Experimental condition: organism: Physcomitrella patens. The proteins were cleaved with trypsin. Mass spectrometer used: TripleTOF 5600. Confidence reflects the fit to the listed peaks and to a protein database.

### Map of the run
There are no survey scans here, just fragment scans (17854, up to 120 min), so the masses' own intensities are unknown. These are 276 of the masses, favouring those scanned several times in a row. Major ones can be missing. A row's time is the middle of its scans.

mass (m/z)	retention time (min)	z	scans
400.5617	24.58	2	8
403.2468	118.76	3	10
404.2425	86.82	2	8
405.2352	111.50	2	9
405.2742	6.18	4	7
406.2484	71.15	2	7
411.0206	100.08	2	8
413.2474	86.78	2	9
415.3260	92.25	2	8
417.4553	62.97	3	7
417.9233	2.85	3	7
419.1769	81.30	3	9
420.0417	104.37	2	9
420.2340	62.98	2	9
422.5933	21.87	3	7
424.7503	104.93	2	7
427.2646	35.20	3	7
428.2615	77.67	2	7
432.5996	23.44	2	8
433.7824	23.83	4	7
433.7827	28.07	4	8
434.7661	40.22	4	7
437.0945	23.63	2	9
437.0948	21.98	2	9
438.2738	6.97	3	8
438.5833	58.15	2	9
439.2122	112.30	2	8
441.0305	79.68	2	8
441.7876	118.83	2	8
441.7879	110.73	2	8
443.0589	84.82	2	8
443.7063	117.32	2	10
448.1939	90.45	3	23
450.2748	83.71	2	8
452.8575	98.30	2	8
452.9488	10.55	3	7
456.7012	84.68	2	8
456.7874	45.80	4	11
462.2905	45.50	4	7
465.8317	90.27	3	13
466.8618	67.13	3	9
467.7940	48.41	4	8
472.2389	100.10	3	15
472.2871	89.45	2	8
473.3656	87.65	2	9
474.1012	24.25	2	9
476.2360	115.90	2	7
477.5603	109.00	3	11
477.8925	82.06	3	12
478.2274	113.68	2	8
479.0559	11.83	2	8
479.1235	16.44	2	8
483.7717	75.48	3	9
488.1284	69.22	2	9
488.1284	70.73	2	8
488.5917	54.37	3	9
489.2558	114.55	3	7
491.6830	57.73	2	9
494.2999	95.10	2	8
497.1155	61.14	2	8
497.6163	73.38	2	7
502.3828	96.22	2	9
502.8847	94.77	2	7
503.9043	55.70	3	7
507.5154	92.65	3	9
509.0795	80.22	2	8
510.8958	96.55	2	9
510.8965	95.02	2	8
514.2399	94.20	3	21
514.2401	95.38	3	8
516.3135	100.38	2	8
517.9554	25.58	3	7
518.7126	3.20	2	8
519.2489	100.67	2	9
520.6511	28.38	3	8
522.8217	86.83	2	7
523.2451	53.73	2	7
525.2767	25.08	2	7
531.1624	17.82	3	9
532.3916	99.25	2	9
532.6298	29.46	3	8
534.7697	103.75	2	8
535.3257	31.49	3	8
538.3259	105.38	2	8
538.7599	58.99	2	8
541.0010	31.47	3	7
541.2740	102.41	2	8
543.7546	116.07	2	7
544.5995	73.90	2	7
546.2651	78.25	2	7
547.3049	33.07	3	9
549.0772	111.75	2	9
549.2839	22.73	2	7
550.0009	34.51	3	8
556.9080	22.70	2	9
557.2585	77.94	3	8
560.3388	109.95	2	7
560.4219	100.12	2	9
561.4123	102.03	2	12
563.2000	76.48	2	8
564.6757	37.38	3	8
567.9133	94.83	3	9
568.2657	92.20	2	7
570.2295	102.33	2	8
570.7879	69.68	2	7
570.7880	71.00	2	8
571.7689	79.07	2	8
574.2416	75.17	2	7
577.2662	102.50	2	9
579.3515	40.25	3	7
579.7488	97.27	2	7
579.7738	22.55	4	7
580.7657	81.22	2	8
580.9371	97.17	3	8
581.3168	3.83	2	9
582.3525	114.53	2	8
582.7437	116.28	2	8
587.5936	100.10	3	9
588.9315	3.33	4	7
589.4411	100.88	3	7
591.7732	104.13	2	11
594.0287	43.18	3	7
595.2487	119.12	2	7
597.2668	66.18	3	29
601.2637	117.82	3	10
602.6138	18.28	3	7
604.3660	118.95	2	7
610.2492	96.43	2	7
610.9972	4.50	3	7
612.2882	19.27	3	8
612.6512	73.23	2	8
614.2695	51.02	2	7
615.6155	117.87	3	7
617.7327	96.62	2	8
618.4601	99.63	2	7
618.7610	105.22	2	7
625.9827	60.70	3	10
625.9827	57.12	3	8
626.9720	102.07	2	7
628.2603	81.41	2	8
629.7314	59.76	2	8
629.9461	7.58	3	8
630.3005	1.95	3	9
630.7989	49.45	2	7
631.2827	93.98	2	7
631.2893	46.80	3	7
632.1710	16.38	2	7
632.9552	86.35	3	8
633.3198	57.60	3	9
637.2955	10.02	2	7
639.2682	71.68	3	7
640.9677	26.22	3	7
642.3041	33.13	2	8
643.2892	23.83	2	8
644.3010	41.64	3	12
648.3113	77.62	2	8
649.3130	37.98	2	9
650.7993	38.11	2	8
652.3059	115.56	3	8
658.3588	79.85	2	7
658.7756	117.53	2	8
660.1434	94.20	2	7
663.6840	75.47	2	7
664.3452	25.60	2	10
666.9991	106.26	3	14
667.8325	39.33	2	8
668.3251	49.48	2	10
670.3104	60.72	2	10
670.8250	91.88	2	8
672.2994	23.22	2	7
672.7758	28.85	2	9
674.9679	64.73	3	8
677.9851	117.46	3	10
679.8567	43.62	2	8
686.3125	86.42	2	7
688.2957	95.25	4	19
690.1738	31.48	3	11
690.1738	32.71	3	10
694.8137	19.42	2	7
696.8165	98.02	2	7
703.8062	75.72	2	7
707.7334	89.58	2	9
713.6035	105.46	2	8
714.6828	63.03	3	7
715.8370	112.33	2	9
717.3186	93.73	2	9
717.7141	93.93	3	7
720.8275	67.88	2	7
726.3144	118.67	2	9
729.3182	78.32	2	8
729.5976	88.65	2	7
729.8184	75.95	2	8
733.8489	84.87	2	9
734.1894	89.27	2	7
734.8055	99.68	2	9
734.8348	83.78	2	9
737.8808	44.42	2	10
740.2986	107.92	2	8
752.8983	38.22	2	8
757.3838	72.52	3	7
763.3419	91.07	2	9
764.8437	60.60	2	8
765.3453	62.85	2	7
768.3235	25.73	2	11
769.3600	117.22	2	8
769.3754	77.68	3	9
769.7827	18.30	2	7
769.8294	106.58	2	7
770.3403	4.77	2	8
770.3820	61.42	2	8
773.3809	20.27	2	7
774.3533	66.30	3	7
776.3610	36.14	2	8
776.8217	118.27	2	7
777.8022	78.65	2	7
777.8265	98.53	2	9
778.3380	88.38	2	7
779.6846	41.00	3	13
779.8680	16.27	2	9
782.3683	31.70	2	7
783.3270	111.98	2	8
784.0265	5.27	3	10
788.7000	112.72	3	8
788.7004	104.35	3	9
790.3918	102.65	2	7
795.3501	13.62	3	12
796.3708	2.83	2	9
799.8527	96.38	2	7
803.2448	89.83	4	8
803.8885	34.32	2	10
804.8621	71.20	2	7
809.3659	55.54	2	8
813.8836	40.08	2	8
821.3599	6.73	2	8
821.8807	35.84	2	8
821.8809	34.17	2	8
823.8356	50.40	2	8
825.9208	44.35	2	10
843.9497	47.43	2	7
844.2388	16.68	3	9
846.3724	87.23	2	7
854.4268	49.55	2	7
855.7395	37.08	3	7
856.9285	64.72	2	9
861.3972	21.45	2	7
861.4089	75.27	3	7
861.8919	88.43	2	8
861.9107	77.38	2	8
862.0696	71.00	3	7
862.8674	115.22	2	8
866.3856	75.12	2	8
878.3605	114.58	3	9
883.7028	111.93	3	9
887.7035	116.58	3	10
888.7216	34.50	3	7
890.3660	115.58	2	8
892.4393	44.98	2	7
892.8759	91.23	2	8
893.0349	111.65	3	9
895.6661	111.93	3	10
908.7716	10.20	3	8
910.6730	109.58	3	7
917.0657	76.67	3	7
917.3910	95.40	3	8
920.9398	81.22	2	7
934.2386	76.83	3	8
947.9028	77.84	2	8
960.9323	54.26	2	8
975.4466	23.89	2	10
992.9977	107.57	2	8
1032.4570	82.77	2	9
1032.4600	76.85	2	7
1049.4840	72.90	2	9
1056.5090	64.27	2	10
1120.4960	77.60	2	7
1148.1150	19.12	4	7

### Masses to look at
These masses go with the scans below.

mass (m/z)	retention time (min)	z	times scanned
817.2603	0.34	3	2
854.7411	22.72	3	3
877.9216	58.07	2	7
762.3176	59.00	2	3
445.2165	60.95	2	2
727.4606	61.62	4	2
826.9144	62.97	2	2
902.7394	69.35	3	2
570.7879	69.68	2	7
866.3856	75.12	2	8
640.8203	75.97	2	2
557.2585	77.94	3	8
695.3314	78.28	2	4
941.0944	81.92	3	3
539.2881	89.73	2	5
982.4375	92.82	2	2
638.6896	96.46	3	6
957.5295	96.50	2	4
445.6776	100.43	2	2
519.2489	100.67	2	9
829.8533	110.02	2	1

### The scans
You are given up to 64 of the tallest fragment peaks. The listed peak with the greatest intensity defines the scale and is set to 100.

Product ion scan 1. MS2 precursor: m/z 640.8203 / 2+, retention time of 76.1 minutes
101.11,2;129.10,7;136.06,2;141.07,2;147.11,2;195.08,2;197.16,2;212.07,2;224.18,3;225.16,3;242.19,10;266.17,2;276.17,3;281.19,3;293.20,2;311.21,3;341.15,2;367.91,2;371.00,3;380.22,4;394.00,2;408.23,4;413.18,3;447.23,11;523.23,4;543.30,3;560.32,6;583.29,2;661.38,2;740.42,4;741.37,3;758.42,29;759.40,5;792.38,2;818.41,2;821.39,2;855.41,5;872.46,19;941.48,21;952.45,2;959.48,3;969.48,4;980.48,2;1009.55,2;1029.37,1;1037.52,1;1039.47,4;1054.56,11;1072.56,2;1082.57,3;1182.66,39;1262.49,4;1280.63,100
Ion assignments: [(1280.63, "prec"), (758.42, "y7"), (941.48, "y9-H3PO4"), (872.46, "y8"), (1054.56, "y10-H3PO4"), (447.23, "y4"), (242.19, "b2"), (560.32, "y5"), (523.23, "b4"), (224.18, "b2-H2O"), (225.16, "b2-NH3"), (101.11, "a1")]
Candidate: KLS[+79.9663]NPTLGTNR (secure, 99%)

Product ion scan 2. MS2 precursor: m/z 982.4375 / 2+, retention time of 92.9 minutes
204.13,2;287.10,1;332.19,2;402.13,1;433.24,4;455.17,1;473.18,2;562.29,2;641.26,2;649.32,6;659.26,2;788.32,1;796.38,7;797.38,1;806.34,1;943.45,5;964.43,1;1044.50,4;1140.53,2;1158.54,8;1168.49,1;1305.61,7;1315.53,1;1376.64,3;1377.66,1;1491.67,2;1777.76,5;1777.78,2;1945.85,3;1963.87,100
Ion assignments: [(1963.87, "prec"), (1158.54, "y11"), (796.38, "y8"), (1305.61, "y12"), (649.32, "y7"), (1777.76, "y18"), (943.45, "y9"), (1044.50, "y10"), (433.24, "y5"), (1376.64, "y13"), (641.26, "b8-H2O"), (332.19, "y4"), (1491.67, "y14"), (204.13, "y2"), (659.26, "b8"), (1140.53, "y11-H2O"), (562.29, "y6"), (788.32, "b9-H2O"), (287.10, "GGGD internal"), (806.34, "b9"), (1168.49, "b12")]
Candidate: SVGGGDDAFNTFFSETGAGK (secure, 99%)

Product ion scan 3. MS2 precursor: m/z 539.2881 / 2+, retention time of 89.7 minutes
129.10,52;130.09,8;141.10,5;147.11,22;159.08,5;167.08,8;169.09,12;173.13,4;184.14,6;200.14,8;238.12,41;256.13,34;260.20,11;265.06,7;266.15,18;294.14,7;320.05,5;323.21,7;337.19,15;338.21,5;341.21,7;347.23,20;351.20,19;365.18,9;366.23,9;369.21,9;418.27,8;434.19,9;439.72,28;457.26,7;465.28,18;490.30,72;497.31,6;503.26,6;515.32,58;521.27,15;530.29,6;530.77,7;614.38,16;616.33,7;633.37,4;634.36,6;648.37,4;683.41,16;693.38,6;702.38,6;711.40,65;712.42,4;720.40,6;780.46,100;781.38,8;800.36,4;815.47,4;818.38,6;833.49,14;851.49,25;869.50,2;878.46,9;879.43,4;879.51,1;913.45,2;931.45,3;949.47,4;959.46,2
Ion assignments: [(780.46, "y8-H3PO4"), (490.30, "prec-H3PO4^2"), (515.32, "y5"), (129.10, "y1-H2O"), (238.12, "PAS-H2O internal"), (256.13, "PAS internal"), (439.72, "y8^2"), (851.49, "y9-H3PO4"), (147.11, "y1"), (347.23, "y3"), (465.28, "b5-H3PO4"), (614.38, "y6"), (683.41, "y7-H3PO4"), (833.49, "b9-H3PO4"), (260.20, "y2"), (369.21, "PASI internal"), (200.14, "b2"), (781.38, "y7"), (418.27, "y4"), (130.09, "y1-NH3"), (265.06, "PS[+79.9663] internal"), (530.77, "prec-NH3^2"), (720.40, "b8-H3PO4"), (818.38, "b8"), (497.31, "y5-H2O"), (530.29, "prec-H2O^2"), (949.47, "y9"), (633.37, "b7-H3PO4"), (800.36, "b8-H2O"), (931.45, "b9"), (913.45, "b9-H2O")]
Candidate: KAPS[+79.9663]VPASIK (secure, 99%)

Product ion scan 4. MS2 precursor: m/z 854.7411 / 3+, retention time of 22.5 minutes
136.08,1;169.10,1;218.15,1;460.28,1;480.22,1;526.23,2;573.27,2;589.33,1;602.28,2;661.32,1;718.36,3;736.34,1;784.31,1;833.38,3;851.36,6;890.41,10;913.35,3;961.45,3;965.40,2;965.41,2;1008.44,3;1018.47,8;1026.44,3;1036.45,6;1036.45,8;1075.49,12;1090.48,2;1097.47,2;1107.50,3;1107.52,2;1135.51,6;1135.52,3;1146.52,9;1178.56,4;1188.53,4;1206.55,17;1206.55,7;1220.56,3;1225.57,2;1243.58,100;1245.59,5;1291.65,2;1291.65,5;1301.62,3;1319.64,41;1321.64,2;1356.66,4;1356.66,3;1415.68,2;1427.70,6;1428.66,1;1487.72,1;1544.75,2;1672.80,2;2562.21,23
Ion assignments: [(1243.58, "y13"), (1319.64, "b14"), (2562.21, "prec"), (1206.55, "b13"), (1075.49, "y11"), (890.41, "y8"), (1146.52, "y12"), (1018.47, "y10"), (851.36, "b9"), (1427.70, "y15"), (1036.45, "b11"), (1135.51, "b12"), (1178.56, "a13"), (1188.53, "b13-H2O"), (1107.50, "b24-H2O^2"), (833.38, "y7"), (961.45, "y9"), (718.36, "y6"), (1356.66, "y14"), (1301.62, "b14-H2O"), (1107.52, "a12"), (1544.75, "b17"), (1225.57, "y13-H2O"), (1291.65, "a14"), (573.27, "b7"), (1672.80, "b19"), (965.41, "b10"), (218.15, "y2"), (736.34, "b8"), (460.28, "y4"), (1487.72, "b16"), (589.33, "y5"), (169.10, "PA internal"), (136.08, "b3^2")]
Candidate: GRGGSTGYDNAVALPAGGAGDEEELAK (secure, 99%)

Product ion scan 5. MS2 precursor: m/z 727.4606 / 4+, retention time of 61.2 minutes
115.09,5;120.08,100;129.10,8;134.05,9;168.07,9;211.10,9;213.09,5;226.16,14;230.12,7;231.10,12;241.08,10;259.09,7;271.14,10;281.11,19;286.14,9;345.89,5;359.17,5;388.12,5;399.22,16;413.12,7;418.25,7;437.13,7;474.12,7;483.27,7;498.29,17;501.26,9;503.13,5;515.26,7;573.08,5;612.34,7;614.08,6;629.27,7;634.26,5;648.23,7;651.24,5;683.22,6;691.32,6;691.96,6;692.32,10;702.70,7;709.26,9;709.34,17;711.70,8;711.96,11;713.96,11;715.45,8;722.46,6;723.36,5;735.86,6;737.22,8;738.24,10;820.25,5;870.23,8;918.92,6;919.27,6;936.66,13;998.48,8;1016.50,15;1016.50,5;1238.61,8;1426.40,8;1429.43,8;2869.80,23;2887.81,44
Ion assignments: nothing assigned
Candidate: unknown

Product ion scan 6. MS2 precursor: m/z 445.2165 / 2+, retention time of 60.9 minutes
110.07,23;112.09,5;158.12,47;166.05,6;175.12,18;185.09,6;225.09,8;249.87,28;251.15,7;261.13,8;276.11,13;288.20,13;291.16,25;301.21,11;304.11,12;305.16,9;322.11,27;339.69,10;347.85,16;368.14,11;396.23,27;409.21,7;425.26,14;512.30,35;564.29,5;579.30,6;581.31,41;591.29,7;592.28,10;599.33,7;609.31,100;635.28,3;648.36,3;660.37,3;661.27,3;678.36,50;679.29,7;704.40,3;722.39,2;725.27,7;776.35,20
Ion assignments: [(678.36, "y6-H3PO4"), (581.31, "y5-H3PO4"), (512.30, "y4"), (396.23, "prec-H3PO4^2"), (291.16, "y5-H3PO4^2"), (110.07, "immonium H"), (776.35, "y6"), (175.12, "y1"), (425.26, "y3"), (288.20, "y2"), (339.69, "y6-H3PO4^2"), (251.15, "HI internal"), (679.29, "y5"), (112.09, "immonium R-NH3"), (661.27, "y5-H2O")]
Candidate: LPS[+79.9663]SHIR (favoured, 70%) or LPS[+79.9663]SHLR (outside chance, 30%)

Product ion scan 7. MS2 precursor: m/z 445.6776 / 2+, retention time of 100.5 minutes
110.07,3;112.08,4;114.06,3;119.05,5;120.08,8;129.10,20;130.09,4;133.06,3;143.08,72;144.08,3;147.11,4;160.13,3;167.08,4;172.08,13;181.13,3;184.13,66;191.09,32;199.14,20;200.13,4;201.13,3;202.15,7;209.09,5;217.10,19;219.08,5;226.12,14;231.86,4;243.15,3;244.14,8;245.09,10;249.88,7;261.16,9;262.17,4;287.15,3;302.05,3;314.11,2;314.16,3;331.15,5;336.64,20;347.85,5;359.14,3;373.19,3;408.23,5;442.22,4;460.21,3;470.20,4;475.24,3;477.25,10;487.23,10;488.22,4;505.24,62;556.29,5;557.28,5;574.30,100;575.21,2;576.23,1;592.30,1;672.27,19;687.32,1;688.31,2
Ion assignments: [(574.30, "y5-H3PO4"), (191.09, "a2"), (129.10, "y1-H2O"), (336.64, "y5^2"), (672.27, "y5"), (477.25, "y4-H3PO4"), (261.16, "y2"), (120.08, "immonium F"), (219.08, "b2"), (408.23, "y3"), (147.11, "y1"), (130.09, "y1-NH3"), (243.15, "y2-H2O"), (575.21, "y4")]
Candidate: SMPS[+79.9663]FNK (secure, 99%)

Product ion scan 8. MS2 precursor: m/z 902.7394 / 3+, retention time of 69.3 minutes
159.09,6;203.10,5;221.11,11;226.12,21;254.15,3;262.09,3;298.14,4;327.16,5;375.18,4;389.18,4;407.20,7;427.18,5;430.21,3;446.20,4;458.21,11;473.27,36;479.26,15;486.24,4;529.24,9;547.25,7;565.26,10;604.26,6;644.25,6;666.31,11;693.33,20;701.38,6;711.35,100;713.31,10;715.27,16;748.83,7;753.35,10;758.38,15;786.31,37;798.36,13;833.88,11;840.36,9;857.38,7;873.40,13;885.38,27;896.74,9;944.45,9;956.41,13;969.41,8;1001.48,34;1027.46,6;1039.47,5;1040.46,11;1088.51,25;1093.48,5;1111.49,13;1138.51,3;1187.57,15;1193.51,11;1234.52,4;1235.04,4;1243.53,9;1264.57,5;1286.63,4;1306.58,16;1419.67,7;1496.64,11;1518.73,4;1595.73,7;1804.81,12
Ion assignments: [(711.35, "b7"), (693.33, "b7-H2O"), (1111.49, "y11"), (458.21, "b4"), (1040.46, "y10"), (1496.64, "b15"), (221.11, "y2"), (666.31, "y6"), (753.35, "y7"), (565.26, "y5"), (840.36, "y8"), (896.74, "prec-H2O^3"), (969.41, "y9"), (407.20, "y3"), (547.25, "y5-H2O"), (1595.73, "b16"), (427.18, "PAEE internal"), (203.10, "y2-H2O"), (1093.48, "y11-H2O"), (327.16, "TPQ internal"), (389.18, "y3-H2O"), (446.20, "TGTW internal"), (298.14, "PAE internal"), (254.15, "PGV internal"), (430.21, "a4")]
Candidate: MTPQPGVPAEEC[+57.0215]GAAVAAESSTGTWTT (probable, 90%)

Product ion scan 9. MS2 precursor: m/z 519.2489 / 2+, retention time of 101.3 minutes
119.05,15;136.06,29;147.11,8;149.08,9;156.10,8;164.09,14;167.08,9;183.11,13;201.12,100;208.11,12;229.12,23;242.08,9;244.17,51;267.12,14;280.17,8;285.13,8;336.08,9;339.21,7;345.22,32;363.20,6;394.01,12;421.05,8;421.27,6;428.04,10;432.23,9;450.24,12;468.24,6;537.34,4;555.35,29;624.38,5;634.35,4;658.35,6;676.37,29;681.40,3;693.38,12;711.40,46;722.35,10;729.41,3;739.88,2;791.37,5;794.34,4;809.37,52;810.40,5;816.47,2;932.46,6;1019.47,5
Ion assignments: [(201.12, "a2"), (809.37, "y7"), (244.17, "y2"), (711.40, "y7-H3PO4"), (345.22, "y3"), (555.35, "y5"), (229.12, "b2"), (722.35, "y6"), (147.11, "y1"), (791.37, "y7-H2O"), (624.38, "y6-H3PO4"), (537.34, "y5-H2O"), (794.34, "b7")]
Candidate: DLSS[+79.9663]PITPK (secure, 99%)

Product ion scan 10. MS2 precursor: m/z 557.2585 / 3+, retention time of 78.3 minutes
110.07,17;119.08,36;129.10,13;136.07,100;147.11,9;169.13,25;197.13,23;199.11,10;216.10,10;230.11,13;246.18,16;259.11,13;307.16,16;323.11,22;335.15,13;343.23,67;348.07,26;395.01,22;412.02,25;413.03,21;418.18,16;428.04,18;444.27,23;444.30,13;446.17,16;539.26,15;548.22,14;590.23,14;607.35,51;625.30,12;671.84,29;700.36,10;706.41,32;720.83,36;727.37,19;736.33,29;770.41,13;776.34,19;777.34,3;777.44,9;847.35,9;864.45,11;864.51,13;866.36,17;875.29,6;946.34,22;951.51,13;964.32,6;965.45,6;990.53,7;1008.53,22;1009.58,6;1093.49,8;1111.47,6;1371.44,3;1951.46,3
Ion assignments: [(343.23, "y3"), (607.35, "y5"), (720.83, "y14^2"), (706.41, "y6"), (671.84, "y14-H3PO4^2"), (323.11, "b6-NH3^2"), (946.34, "b10-H2O"), (1008.53, "y10"), (776.34, "y15-NH3^2"), (866.36, "b10-H3PO4"), (110.07, "immonium H"), (246.18, "y2"), (230.11, "b2"), (951.51, "y9"), (147.11, "y1"), (777.44, "y7"), (990.53, "y10-H2O"), (875.29, "b9-H2O"), (965.45, "b11-H3PO4")]
Candidate: TQS[+79.9663]GAHGSSAVYTPVK (probable, 95%)

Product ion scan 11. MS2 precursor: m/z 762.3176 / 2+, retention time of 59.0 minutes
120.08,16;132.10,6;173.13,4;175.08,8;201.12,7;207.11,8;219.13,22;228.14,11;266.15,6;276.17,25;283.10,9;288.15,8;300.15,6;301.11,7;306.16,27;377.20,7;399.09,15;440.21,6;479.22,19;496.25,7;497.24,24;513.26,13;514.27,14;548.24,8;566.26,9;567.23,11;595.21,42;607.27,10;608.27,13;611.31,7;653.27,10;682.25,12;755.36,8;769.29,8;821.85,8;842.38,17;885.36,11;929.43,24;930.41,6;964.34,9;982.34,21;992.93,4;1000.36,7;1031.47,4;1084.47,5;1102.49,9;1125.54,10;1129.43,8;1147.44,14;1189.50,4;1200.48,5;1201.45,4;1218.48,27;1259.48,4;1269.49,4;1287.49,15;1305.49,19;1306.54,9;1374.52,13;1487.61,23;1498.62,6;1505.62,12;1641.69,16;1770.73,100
Ion assignments: [(595.21, "b6"), (1218.48, "b13"), (306.16, "y3"), (929.43, "y10"), (497.24, "b6-H3PO4"), (219.13, "y2"), (982.34, "b11-H2O"), (1305.49, "b14"), (842.38, "y9"), (120.08, "immonium F"), (1287.49, "b14-H2O"), (399.09, "b4"), (1147.44, "b12"), (1374.52, "b15-H2O"), (682.25, "b7"), (1125.54, "y12"), (1129.43, "b12-H2O"), (755.36, "y8"), (201.12, "y2-H2O"), (611.31, "y6"), (1000.36, "b11"), (377.20, "y4"), (301.11, "b4-H3PO4"), (132.10, "y1"), (1200.48, "b13-H2O")]
Candidate: SGSS[+79.9663]PVSSGSSFASSL (favoured, 80%) or SGS[+79.9663]SPVSSGSSFASSL (outside chance, 10%) or S[+79.9663]GSSPVSSGSSFASSL (outside chance, 5%)

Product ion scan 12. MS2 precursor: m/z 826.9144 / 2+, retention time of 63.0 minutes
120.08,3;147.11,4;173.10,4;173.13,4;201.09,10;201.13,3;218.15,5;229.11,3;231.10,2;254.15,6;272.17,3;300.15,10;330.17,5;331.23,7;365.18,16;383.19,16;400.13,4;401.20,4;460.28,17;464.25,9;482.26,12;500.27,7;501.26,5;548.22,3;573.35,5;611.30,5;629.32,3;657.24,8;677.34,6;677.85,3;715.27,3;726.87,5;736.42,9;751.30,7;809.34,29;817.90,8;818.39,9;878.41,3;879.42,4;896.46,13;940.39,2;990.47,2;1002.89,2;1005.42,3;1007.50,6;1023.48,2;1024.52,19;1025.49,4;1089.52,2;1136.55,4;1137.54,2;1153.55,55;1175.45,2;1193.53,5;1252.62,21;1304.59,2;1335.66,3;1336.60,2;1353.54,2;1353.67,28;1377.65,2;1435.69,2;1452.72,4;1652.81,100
Ion assignments: [(1652.81, "prec"), (1153.55, "y9"), (1353.67, "y11"), (1252.62, "y10"), (1024.52, "y8"), (460.28, "y4"), (383.19, "b4-H2O"), (896.46, "y7"), (482.26, "b5-H2O"), (300.15, "b3"), (201.09, "b2"), (736.42, "y6"), (818.39, "prec-NH3^2"), (817.90, "prec-H2O^2"), (500.27, "b5"), (331.23, "y3"), (677.34, "y11^2"), (1007.50, "y8-NH3"), (330.17, "TVE internal"), (1193.53, "b10"), (573.35, "y5"), (611.30, "b6-H2O"), (726.87, "y12^2"), (218.15, "y2"), (147.11, "y1"), (173.10, "a2"), (401.20, "b4"), (879.42, "y7-NH3"), (1452.72, "y12"), (629.32, "b6"), (201.13, "y2-NH3"), (1335.66, "y11-H2O"), (1304.59, "b11-H2O"), (1435.69, "b12")]
Candidate: EAVTVEQC[+57.0215]YIELAK (secure, 99%)

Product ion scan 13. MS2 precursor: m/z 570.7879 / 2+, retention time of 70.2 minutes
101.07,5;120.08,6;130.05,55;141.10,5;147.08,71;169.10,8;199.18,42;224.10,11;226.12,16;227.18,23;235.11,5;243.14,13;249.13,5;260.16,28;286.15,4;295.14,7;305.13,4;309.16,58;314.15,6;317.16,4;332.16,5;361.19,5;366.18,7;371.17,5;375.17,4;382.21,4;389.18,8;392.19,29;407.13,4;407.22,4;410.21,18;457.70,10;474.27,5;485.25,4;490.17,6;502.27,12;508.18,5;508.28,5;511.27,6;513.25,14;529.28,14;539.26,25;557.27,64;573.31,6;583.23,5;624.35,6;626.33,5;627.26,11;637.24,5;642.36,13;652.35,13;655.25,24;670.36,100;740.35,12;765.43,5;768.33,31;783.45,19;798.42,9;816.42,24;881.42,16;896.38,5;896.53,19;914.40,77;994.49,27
Ion assignments: [(914.40, "y8"), (147.08, "y1"), (130.05, "y1-NH3"), (199.18, "a2"), (260.16, "y2"), (994.49, "b9"), (816.42, "y8-H3PO4"), (655.25, "PAGT[+79.9663]TF internal"), (227.18, "b2"), (896.53, "b9-H3PO4"), (783.45, "b8-H3PO4"), (881.42, "b8"), (226.12, "PAG internal"), (243.14, "y2-NH3"), (169.10, "PA internal"), (120.08, "immonium F"), (508.28, "y4"), (896.38, "y8-H2O"), (141.10, "PA-CO internal"), (508.18, "PAGT[+79.9663]T internal"), (407.22, "y3"), (407.13, "PAGT[+79.9663] internal")]
Candidate: IIPAGT[+79.9663]TFLQ (uncertain, 60%) or IIPAGTT[+79.9663]FLQ (uncertain, 40%)

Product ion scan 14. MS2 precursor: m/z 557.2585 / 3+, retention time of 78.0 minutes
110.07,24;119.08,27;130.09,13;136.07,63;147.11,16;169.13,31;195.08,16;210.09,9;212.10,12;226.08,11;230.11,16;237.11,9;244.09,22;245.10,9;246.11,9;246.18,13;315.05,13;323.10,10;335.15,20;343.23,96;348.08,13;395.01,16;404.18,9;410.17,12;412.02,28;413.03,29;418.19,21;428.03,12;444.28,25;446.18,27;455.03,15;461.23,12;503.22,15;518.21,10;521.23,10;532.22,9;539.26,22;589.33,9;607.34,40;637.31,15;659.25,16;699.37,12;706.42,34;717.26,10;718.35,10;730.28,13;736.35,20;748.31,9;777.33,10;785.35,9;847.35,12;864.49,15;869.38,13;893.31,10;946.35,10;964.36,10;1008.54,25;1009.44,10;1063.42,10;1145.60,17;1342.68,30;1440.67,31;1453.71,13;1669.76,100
The same precursor as scan 10 and at about the same time. Recurring here: that scan's b2, y1, y2, y3, y5, y6 and y10.
Ion assignments: [(1669.76, "prec"), (343.23, "y3"), (136.07, "immonium Y"), (607.34, "y5"), (706.42, "y6"), (1440.67, "y14"), (1342.68, "y14-H3PO4"), (444.28, "y4"), (1008.54, "y10"), (110.07, "immonium H"), (1145.60, "y11"), (147.11, "y1"), (230.11, "b2"), (864.49, "y8"), (130.09, "y1-NH3"), (246.18, "y2"), (212.10, "b2-H2O"), (1063.42, "b11"), (893.31, "b9"), (323.10, "b6-NH3^2"), (946.35, "b10-H2O"), (964.36, "b10"), (532.22, "b11^2"), (589.33, "y5-H2O"), (246.11, "SSA internal")]
Candidate: TQS[+79.9663]GAHGSSAVYTPVK (probable, 90%) or T[+79.9663]QSGAHGSSAVYTPVK (outside chance, 5%)

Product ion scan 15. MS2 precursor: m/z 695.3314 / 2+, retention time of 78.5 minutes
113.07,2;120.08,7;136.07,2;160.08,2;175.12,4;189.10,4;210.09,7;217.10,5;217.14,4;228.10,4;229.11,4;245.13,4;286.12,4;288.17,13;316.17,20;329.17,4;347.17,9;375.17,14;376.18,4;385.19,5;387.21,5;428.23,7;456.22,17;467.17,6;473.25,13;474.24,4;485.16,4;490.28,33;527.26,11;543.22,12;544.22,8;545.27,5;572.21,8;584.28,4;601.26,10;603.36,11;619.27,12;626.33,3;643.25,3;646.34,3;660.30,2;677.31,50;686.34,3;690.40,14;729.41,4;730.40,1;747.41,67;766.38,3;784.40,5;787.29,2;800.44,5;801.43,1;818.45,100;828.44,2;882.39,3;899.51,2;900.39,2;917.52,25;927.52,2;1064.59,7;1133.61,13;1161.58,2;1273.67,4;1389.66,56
Ion assignments: [(818.45, "y8"), (747.41, "y7"), (1389.66, "prec"), (490.28, "y4"), (917.52, "y9"), (316.17, "PFA internal"), (375.17, "b4-H3PO4"), (690.40, "y6"), (473.25, "y4-NH3"), (1133.61, "y11-H3PO4"), (603.36, "y5"), (544.22, "a5"), (572.21, "b5"), (120.08, "immonium F"), (1064.59, "y10"), (545.27, "b6-H3PO4"), (800.44, "y8-H2O"), (217.14, "PF-CO internal"), (175.12, "y1"), (474.24, "b5-H3PO4"), (228.10, "b3-H3PO4"), (729.41, "y7-H2O"), (245.13, "PF internal"), (646.34, "prec-H3PO4^2"), (643.25, "b6"), (900.39, "b9"), (787.29, "b8"), (899.51, "y9-H2O"), (801.43, "y8-NH3")]
Candidate: ASS[+79.9663]FVAGSLPFAR (probable, 90%) or AS[+79.9663]SFVAGSLPFAR (outside chance, 10%)

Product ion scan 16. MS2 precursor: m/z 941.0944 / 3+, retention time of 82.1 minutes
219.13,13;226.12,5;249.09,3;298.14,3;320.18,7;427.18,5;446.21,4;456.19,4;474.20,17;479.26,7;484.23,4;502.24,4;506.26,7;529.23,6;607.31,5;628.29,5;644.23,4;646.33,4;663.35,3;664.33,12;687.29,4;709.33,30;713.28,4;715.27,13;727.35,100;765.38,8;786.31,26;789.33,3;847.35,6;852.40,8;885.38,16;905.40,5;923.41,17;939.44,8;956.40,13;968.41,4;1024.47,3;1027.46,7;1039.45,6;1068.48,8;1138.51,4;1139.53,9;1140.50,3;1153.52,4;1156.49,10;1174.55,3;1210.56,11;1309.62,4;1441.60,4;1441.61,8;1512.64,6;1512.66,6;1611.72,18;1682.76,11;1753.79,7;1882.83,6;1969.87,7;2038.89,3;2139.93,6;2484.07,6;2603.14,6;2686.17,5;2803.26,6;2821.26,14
Ion assignments: [(727.35, "b7"), (709.33, "b7-H2O"), (1611.72, "b16"), (474.20, "b4"), (2821.26, "prec"), (219.13, "y2"), (664.33, "y6"), (1210.56, "y12"), (1682.76, "b17"), (1139.53, "y11"), (939.44, "y9"), (765.38, "y7"), (1068.48, "y10"), (852.40, "y8"), (1441.61, "b14"), (479.26, "PQPGV internal"), (1753.79, "b18"), (1969.87, "b20"), (320.18, "y3"), (506.26, "y4"), (2139.93, "b22-H2O"), (1512.64, "b15"), (2603.14, "b26"), (2484.07, "b25-H2O"), (1882.83, "b19"), (607.31, "y5"), (226.12, "PQ internal"), (427.18, "PAEE internal"), (2686.17, "b27-H2O"), (646.33, "y6-H2O"), (446.21, "a4"), (1153.52, "b11"), (456.19, "b4-H2O"), (1309.62, "y13"), (644.23, "PAEEC[+57.0215]G internal"), (249.09, "b2"), (2038.89, "b21-H2O"), (1024.47, "b10"), (298.14, "PAE internal"), (663.35, "b7-CH4SO")]
Candidate: M[+15.9949]TPQPGVPAEEC[+57.0215]GAAVAAESSTGTWTTV (secure, 98%)

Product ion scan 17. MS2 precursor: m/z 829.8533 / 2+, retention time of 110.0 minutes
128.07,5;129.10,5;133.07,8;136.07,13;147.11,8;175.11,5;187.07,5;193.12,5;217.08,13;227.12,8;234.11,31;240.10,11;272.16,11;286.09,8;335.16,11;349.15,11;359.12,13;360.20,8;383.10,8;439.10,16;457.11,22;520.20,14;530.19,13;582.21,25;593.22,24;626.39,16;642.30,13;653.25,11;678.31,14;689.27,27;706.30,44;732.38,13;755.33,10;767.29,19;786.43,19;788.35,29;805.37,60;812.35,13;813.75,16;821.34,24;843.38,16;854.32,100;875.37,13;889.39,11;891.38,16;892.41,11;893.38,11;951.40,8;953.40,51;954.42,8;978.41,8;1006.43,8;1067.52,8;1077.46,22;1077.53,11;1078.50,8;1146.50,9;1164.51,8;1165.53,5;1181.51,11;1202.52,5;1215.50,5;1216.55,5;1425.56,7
Ion assignments: [(854.32, "y8"), (805.37, "b7"), (953.40, "y9"), (706.30, "b6"), (234.11, "y2"), (788.35, "b7-NH3"), (689.27, "b6-NH3"), (582.21, "y5"), (593.22, "b5"), (821.34, "prec-NH3^2"), (1077.46, "b10"), (767.29, "y7"), (678.31, "a6"), (136.07, "immonium Y"), (217.08, "y2-NH3"), (359.12, "NED internal"), (875.37, "b8-NH3"), (349.15, "b3"), (892.41, "b8"), (335.16, "y3"), (653.25, "y6"), (1181.51, "y11"), (1146.50, "b11-H2O"), (1006.43, "b9"), (1164.51, "b11"), (1425.56, "b13")]
Candidate: YANEDIVSNASC[+57.0215]TTN (secure, 99%)

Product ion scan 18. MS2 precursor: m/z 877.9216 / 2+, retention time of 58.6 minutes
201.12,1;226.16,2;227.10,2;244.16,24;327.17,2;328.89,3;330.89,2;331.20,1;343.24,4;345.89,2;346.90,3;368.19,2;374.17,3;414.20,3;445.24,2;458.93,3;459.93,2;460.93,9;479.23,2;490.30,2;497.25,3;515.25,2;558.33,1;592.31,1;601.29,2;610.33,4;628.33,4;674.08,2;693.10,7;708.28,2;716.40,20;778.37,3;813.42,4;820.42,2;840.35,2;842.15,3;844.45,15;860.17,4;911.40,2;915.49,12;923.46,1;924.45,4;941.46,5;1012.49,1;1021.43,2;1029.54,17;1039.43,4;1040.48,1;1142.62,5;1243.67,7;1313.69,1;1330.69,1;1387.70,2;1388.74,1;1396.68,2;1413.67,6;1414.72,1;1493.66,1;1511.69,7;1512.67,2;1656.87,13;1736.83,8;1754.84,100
Ion assignments: [(1754.84, "prec"), (244.16, "y2"), (716.40, "y6"), (1029.54, "y10"), (844.45, "y8"), (915.49, "y9"), (1511.69, "b15"), (1243.67, "y12"), (1142.62, "y11"), (941.46, "b11-H3PO4"), (813.42, "b9-H3PO4"), (343.24, "y3"), (1039.43, "b11"), (628.33, "b7-H3PO4"), (374.17, "PEF internal"), (414.20, "b5-H3PO4"), (911.40, "b9"), (840.35, "b8"), (1387.70, "y14"), (490.30, "y4"), (327.17, "b4-H3PO4"), (515.25, "b6-H3PO4"), (1021.43, "b11-H2O"), (227.10, "PE internal"), (1012.49, "y10-NH3"), (1493.66, "b15-H2O"), (1330.69, "y13"), (201.12, "b2"), (1313.69, "y13-NH3")]
Candidate: SLS[+79.9663]GSTLNAGAPEFVPK (favoured, 80%) or S[+79.9663]LSGSTLNAGAPEFVPK (outside chance, 15%)

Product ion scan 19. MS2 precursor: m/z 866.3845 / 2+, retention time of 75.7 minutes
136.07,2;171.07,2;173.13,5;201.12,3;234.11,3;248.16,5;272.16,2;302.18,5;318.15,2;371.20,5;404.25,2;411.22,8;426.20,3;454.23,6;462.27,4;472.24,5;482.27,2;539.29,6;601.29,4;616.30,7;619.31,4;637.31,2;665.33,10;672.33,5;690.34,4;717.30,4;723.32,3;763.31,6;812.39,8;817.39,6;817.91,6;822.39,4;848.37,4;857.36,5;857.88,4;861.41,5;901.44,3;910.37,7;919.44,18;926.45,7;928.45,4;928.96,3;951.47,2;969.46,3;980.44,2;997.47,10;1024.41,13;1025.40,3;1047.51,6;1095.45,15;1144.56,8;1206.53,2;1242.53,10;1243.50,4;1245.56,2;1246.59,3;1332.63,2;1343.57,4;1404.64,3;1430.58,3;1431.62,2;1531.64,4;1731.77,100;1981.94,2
Ion assignments: [(1731.77, "prec"), (1095.45, "y10"), (1024.41, "y9"), (997.47, "y10-H3PO4"), (1242.53, "y11"), (665.33, "y7-H3PO4"), (411.22, "y3"), (812.39, "y8-H3PO4"), (1144.56, "y11-H3PO4"), (926.45, "y9-H3PO4"), (910.37, "y8"), (539.29, "y5"), (763.31, "y7"), (817.39, "prec-H3PO4^2"), (173.13, "a2"), (371.20, "b4-H2O"), (248.16, "y2"), (472.24, "b5-H2O"), (1531.64, "y14"), (690.34, "b7-H2O"), (1343.57, "y12"), (857.88, "prec-NH3^2"), (822.39, "b8"), (619.31, "b6-H2O"), (969.46, "b9"), (201.12, "b2"), (1430.58, "y13"), (951.47, "b9-H2O"), (637.31, "b6"), (1332.63, "y13-H3PO4"), (136.07, "immonium Y")]
Candidate: SLTSTFANFGS[+79.9663]GAYTK (secure, 99%)

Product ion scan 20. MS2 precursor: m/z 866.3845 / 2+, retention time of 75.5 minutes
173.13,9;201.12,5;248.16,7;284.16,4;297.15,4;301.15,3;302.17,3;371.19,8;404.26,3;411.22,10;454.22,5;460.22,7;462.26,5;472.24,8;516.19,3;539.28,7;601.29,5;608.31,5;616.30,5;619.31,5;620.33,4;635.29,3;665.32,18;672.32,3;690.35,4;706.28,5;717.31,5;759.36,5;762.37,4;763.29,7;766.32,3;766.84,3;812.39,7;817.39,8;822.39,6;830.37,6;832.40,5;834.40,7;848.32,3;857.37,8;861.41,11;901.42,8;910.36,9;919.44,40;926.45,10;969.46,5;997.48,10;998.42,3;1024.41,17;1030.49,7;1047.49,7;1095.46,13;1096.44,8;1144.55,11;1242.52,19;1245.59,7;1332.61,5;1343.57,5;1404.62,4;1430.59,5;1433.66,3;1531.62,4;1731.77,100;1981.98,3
Same precursor as scan 19 and at about the same time. The peaks in common include that scan's y5, y8, y9, y10, y11, y12, y13 and y14.
Ion assignments: [(1731.77, "prec"), (1242.52, "y11"), (665.32, "y7-H3PO4"), (1024.41, "y9"), (1095.46, "y10"), (1144.55, "y11-H3PO4"), (997.48, "y10-H3PO4"), (411.22, "y3"), (926.45, "y9-H3PO4"), (173.13, "a2"), (910.36, "y8"), (371.19, "b4-H2O"), (817.39, "prec-H3PO4^2"), (857.37, "prec-H2O^2"), (472.24, "b5-H2O"), (812.39, "y8-H3PO4"), (1245.59, "y12-H3PO4"), (539.28, "y5"), (763.29, "y7"), (248.16, "y2"), (822.39, "b8"), (201.12, "b2"), (969.46, "b9"), (1430.59, "y13"), (706.28, "y6"), (608.31, "y6-H3PO4"), (1332.61, "y13-H3PO4"), (619.31, "b6-H2O"), (1343.57, "y12"), (284.16, "b3-H2O"), (1531.62, "y14"), (690.35, "b7-H2O"), (1433.66, "y14-H3PO4"), (302.17, "b3"), (766.32, "y14^2")]
Candidate: SLTSTFANFGS[+79.9663]GAYTK (secure, 99%)

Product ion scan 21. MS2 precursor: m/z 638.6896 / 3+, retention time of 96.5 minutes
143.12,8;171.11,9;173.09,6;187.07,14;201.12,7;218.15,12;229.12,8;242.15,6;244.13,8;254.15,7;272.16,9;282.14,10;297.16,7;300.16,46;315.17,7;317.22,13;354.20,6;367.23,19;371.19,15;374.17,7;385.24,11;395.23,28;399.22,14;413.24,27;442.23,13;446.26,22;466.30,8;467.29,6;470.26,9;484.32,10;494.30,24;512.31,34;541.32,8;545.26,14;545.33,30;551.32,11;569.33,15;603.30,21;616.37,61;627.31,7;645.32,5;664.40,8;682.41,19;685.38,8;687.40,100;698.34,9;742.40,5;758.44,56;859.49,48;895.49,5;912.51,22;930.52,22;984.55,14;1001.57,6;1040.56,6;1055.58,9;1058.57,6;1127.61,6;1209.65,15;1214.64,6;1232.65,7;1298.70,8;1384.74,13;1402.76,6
Ion assignments: [(687.40, "y7"), (616.37, "y6"), (758.44, "y8"), (859.49, "y9"), (300.16, "b3"), (512.31, "b5"), (545.33, "y5"), (395.23, "b4-H2O"), (413.24, "b4"), (494.30, "b5-H2O"), (446.26, "y4"), (912.51, "y10-H2O"), (930.52, "y10"), (682.41, "b7"), (1209.65, "b14-H2O"), (569.33, "b6"), (187.07, "b2"), (984.55, "b11"), (399.22, "AVEV internal"), (1384.74, "y16-H2O"), (317.22, "y3"), (218.15, "y2"), (551.32, "b6-H2O"), (484.32, "a5"), (282.14, "b3-H2O"), (1055.58, "b12"), (171.11, "GL internal"), (272.16, "a3"), (143.12, "GL-CO internal"), (229.12, "VE internal"), (664.40, "b7-H2O"), (244.13, "AAT internal"), (1298.70, "b15"), (315.17, "AATA internal"), (1232.65, "y14"), (201.12, "y2-NH3"), (1001.57, "y11"), (1058.57, "y12"), (1127.61, "y13-H2O"), (1214.64, "y14-H2O"), (173.09, "AT internal"), (1040.56, "y12-H2O"), (1402.76, "y16"), (742.40, "y17-H2O^2"), (895.49, "b10-H2O")]
Candidate: EGLLVGISSGAATAAAVEVAK (secure, 99%)

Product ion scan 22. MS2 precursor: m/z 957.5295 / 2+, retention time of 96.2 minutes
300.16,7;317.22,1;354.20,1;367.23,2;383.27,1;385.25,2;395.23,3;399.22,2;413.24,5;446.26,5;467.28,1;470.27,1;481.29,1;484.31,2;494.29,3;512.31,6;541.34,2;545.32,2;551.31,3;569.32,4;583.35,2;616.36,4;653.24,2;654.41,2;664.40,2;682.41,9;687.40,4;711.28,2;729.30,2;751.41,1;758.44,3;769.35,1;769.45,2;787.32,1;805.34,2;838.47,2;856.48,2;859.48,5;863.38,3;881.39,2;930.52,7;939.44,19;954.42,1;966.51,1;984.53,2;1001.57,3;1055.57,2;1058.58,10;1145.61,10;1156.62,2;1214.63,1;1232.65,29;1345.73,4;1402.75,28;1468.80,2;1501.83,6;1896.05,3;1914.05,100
The same neutral mass as scan 21, at another charge and at about the same time. The peaks in common include scan 21's y7, y8, y9, y10, y11, y12, y14 and y16.
Ion assignments: [(1914.05, "prec"), (1232.65, "y14"), (1402.75, "y16"), (1058.58, "y12"), (1145.61, "y13"), (682.41, "b7"), (930.52, "y10"), (300.16, "b3"), (1501.83, "y17"), (512.31, "b5"), (446.26, "y4"), (413.24, "b4"), (859.48, "y9"), (1345.73, "y15"), (616.36, "y6"), (569.32, "b6"), (687.40, "y7"), (758.44, "y8"), (1001.57, "y11"), (395.23, "b4-H2O"), (551.31, "b6-H2O"), (494.29, "b5-H2O"), (545.32, "y5"), (541.34, "a6"), (484.31, "a5"), (984.53, "b11"), (769.45, "b8"), (1055.57, "b12"), (664.40, "b7-H2O"), (399.22, "AVEV internal"), (856.48, "b9"), (1468.80, "b17"), (1156.62, "b13"), (838.47, "b9-H2O"), (1214.63, "y14-H2O"), (751.41, "y17^2"), (383.27, "GLLV internal"), (966.51, "b11-H2O"), (317.22, "y3")]
Candidate: EGLLVGISSGAATAAAVEVAK (secure, 99%)

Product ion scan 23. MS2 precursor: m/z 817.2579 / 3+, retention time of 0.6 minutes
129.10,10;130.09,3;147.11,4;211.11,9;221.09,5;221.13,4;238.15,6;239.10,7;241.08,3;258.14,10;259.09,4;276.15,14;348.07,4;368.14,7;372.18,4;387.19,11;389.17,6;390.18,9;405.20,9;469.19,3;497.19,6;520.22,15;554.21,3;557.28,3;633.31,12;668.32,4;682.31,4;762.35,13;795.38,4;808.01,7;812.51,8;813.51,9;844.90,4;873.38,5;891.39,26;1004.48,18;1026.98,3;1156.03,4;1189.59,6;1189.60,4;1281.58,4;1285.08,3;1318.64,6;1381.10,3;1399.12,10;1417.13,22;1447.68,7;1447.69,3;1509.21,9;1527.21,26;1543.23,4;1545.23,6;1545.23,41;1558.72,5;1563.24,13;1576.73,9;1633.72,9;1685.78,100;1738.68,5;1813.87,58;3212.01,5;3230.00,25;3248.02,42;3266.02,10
Ion assignments: nothing assigned
Candidate: none found

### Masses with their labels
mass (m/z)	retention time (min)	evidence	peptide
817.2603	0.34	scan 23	unknown
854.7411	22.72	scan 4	GRGGSTGYDNAVALPAGGAGDEEELAK
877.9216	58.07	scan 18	SLS[+79.9663]GSTLNAGAPEFVPK (site uncertain)
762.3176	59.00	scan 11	SGSS[+79.9663]PVSSGSSFASSL (site uncertain)
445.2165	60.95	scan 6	LPS[+79.9663]SHIR (I or L uncertain)
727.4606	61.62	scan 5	unknown
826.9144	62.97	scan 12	EAVTVEQC[+57.0215]YIELAK
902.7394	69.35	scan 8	MTPQPGVPAEEC[+57.0215]GAAVAAESSTGTWTT
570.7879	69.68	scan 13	IIPAGT[+79.9663]TFLQ (site uncertain)
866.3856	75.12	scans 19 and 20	SLTSTFANFGS[+79.9663]GAYTK
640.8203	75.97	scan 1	KLS[+79.9663]NPTLGTNR
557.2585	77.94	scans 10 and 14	TQS[+79.9663]GAHGSSAVYTPVK
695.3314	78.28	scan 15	ASS[+79.9663]FVAGSLPFAR (site uncertain)
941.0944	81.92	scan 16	M[+15.9949]TPQPGVPAEEC[+57.0215]GAAVAAESSTGTWTTV
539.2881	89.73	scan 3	KAPS[+79.9663]VPASIK
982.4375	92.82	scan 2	SVGGGDDAFNTFFSETGAGK
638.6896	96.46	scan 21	EGLLVGISSGAATAAAVEVAK
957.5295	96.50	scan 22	EGLLVGISSGAATAAAVEVAK
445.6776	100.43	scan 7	SMPS[+79.9663]FNK
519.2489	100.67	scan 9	DLSS[+79.9663]PITPK
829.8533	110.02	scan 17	YANEDIVSNASC[+57.0215]TTN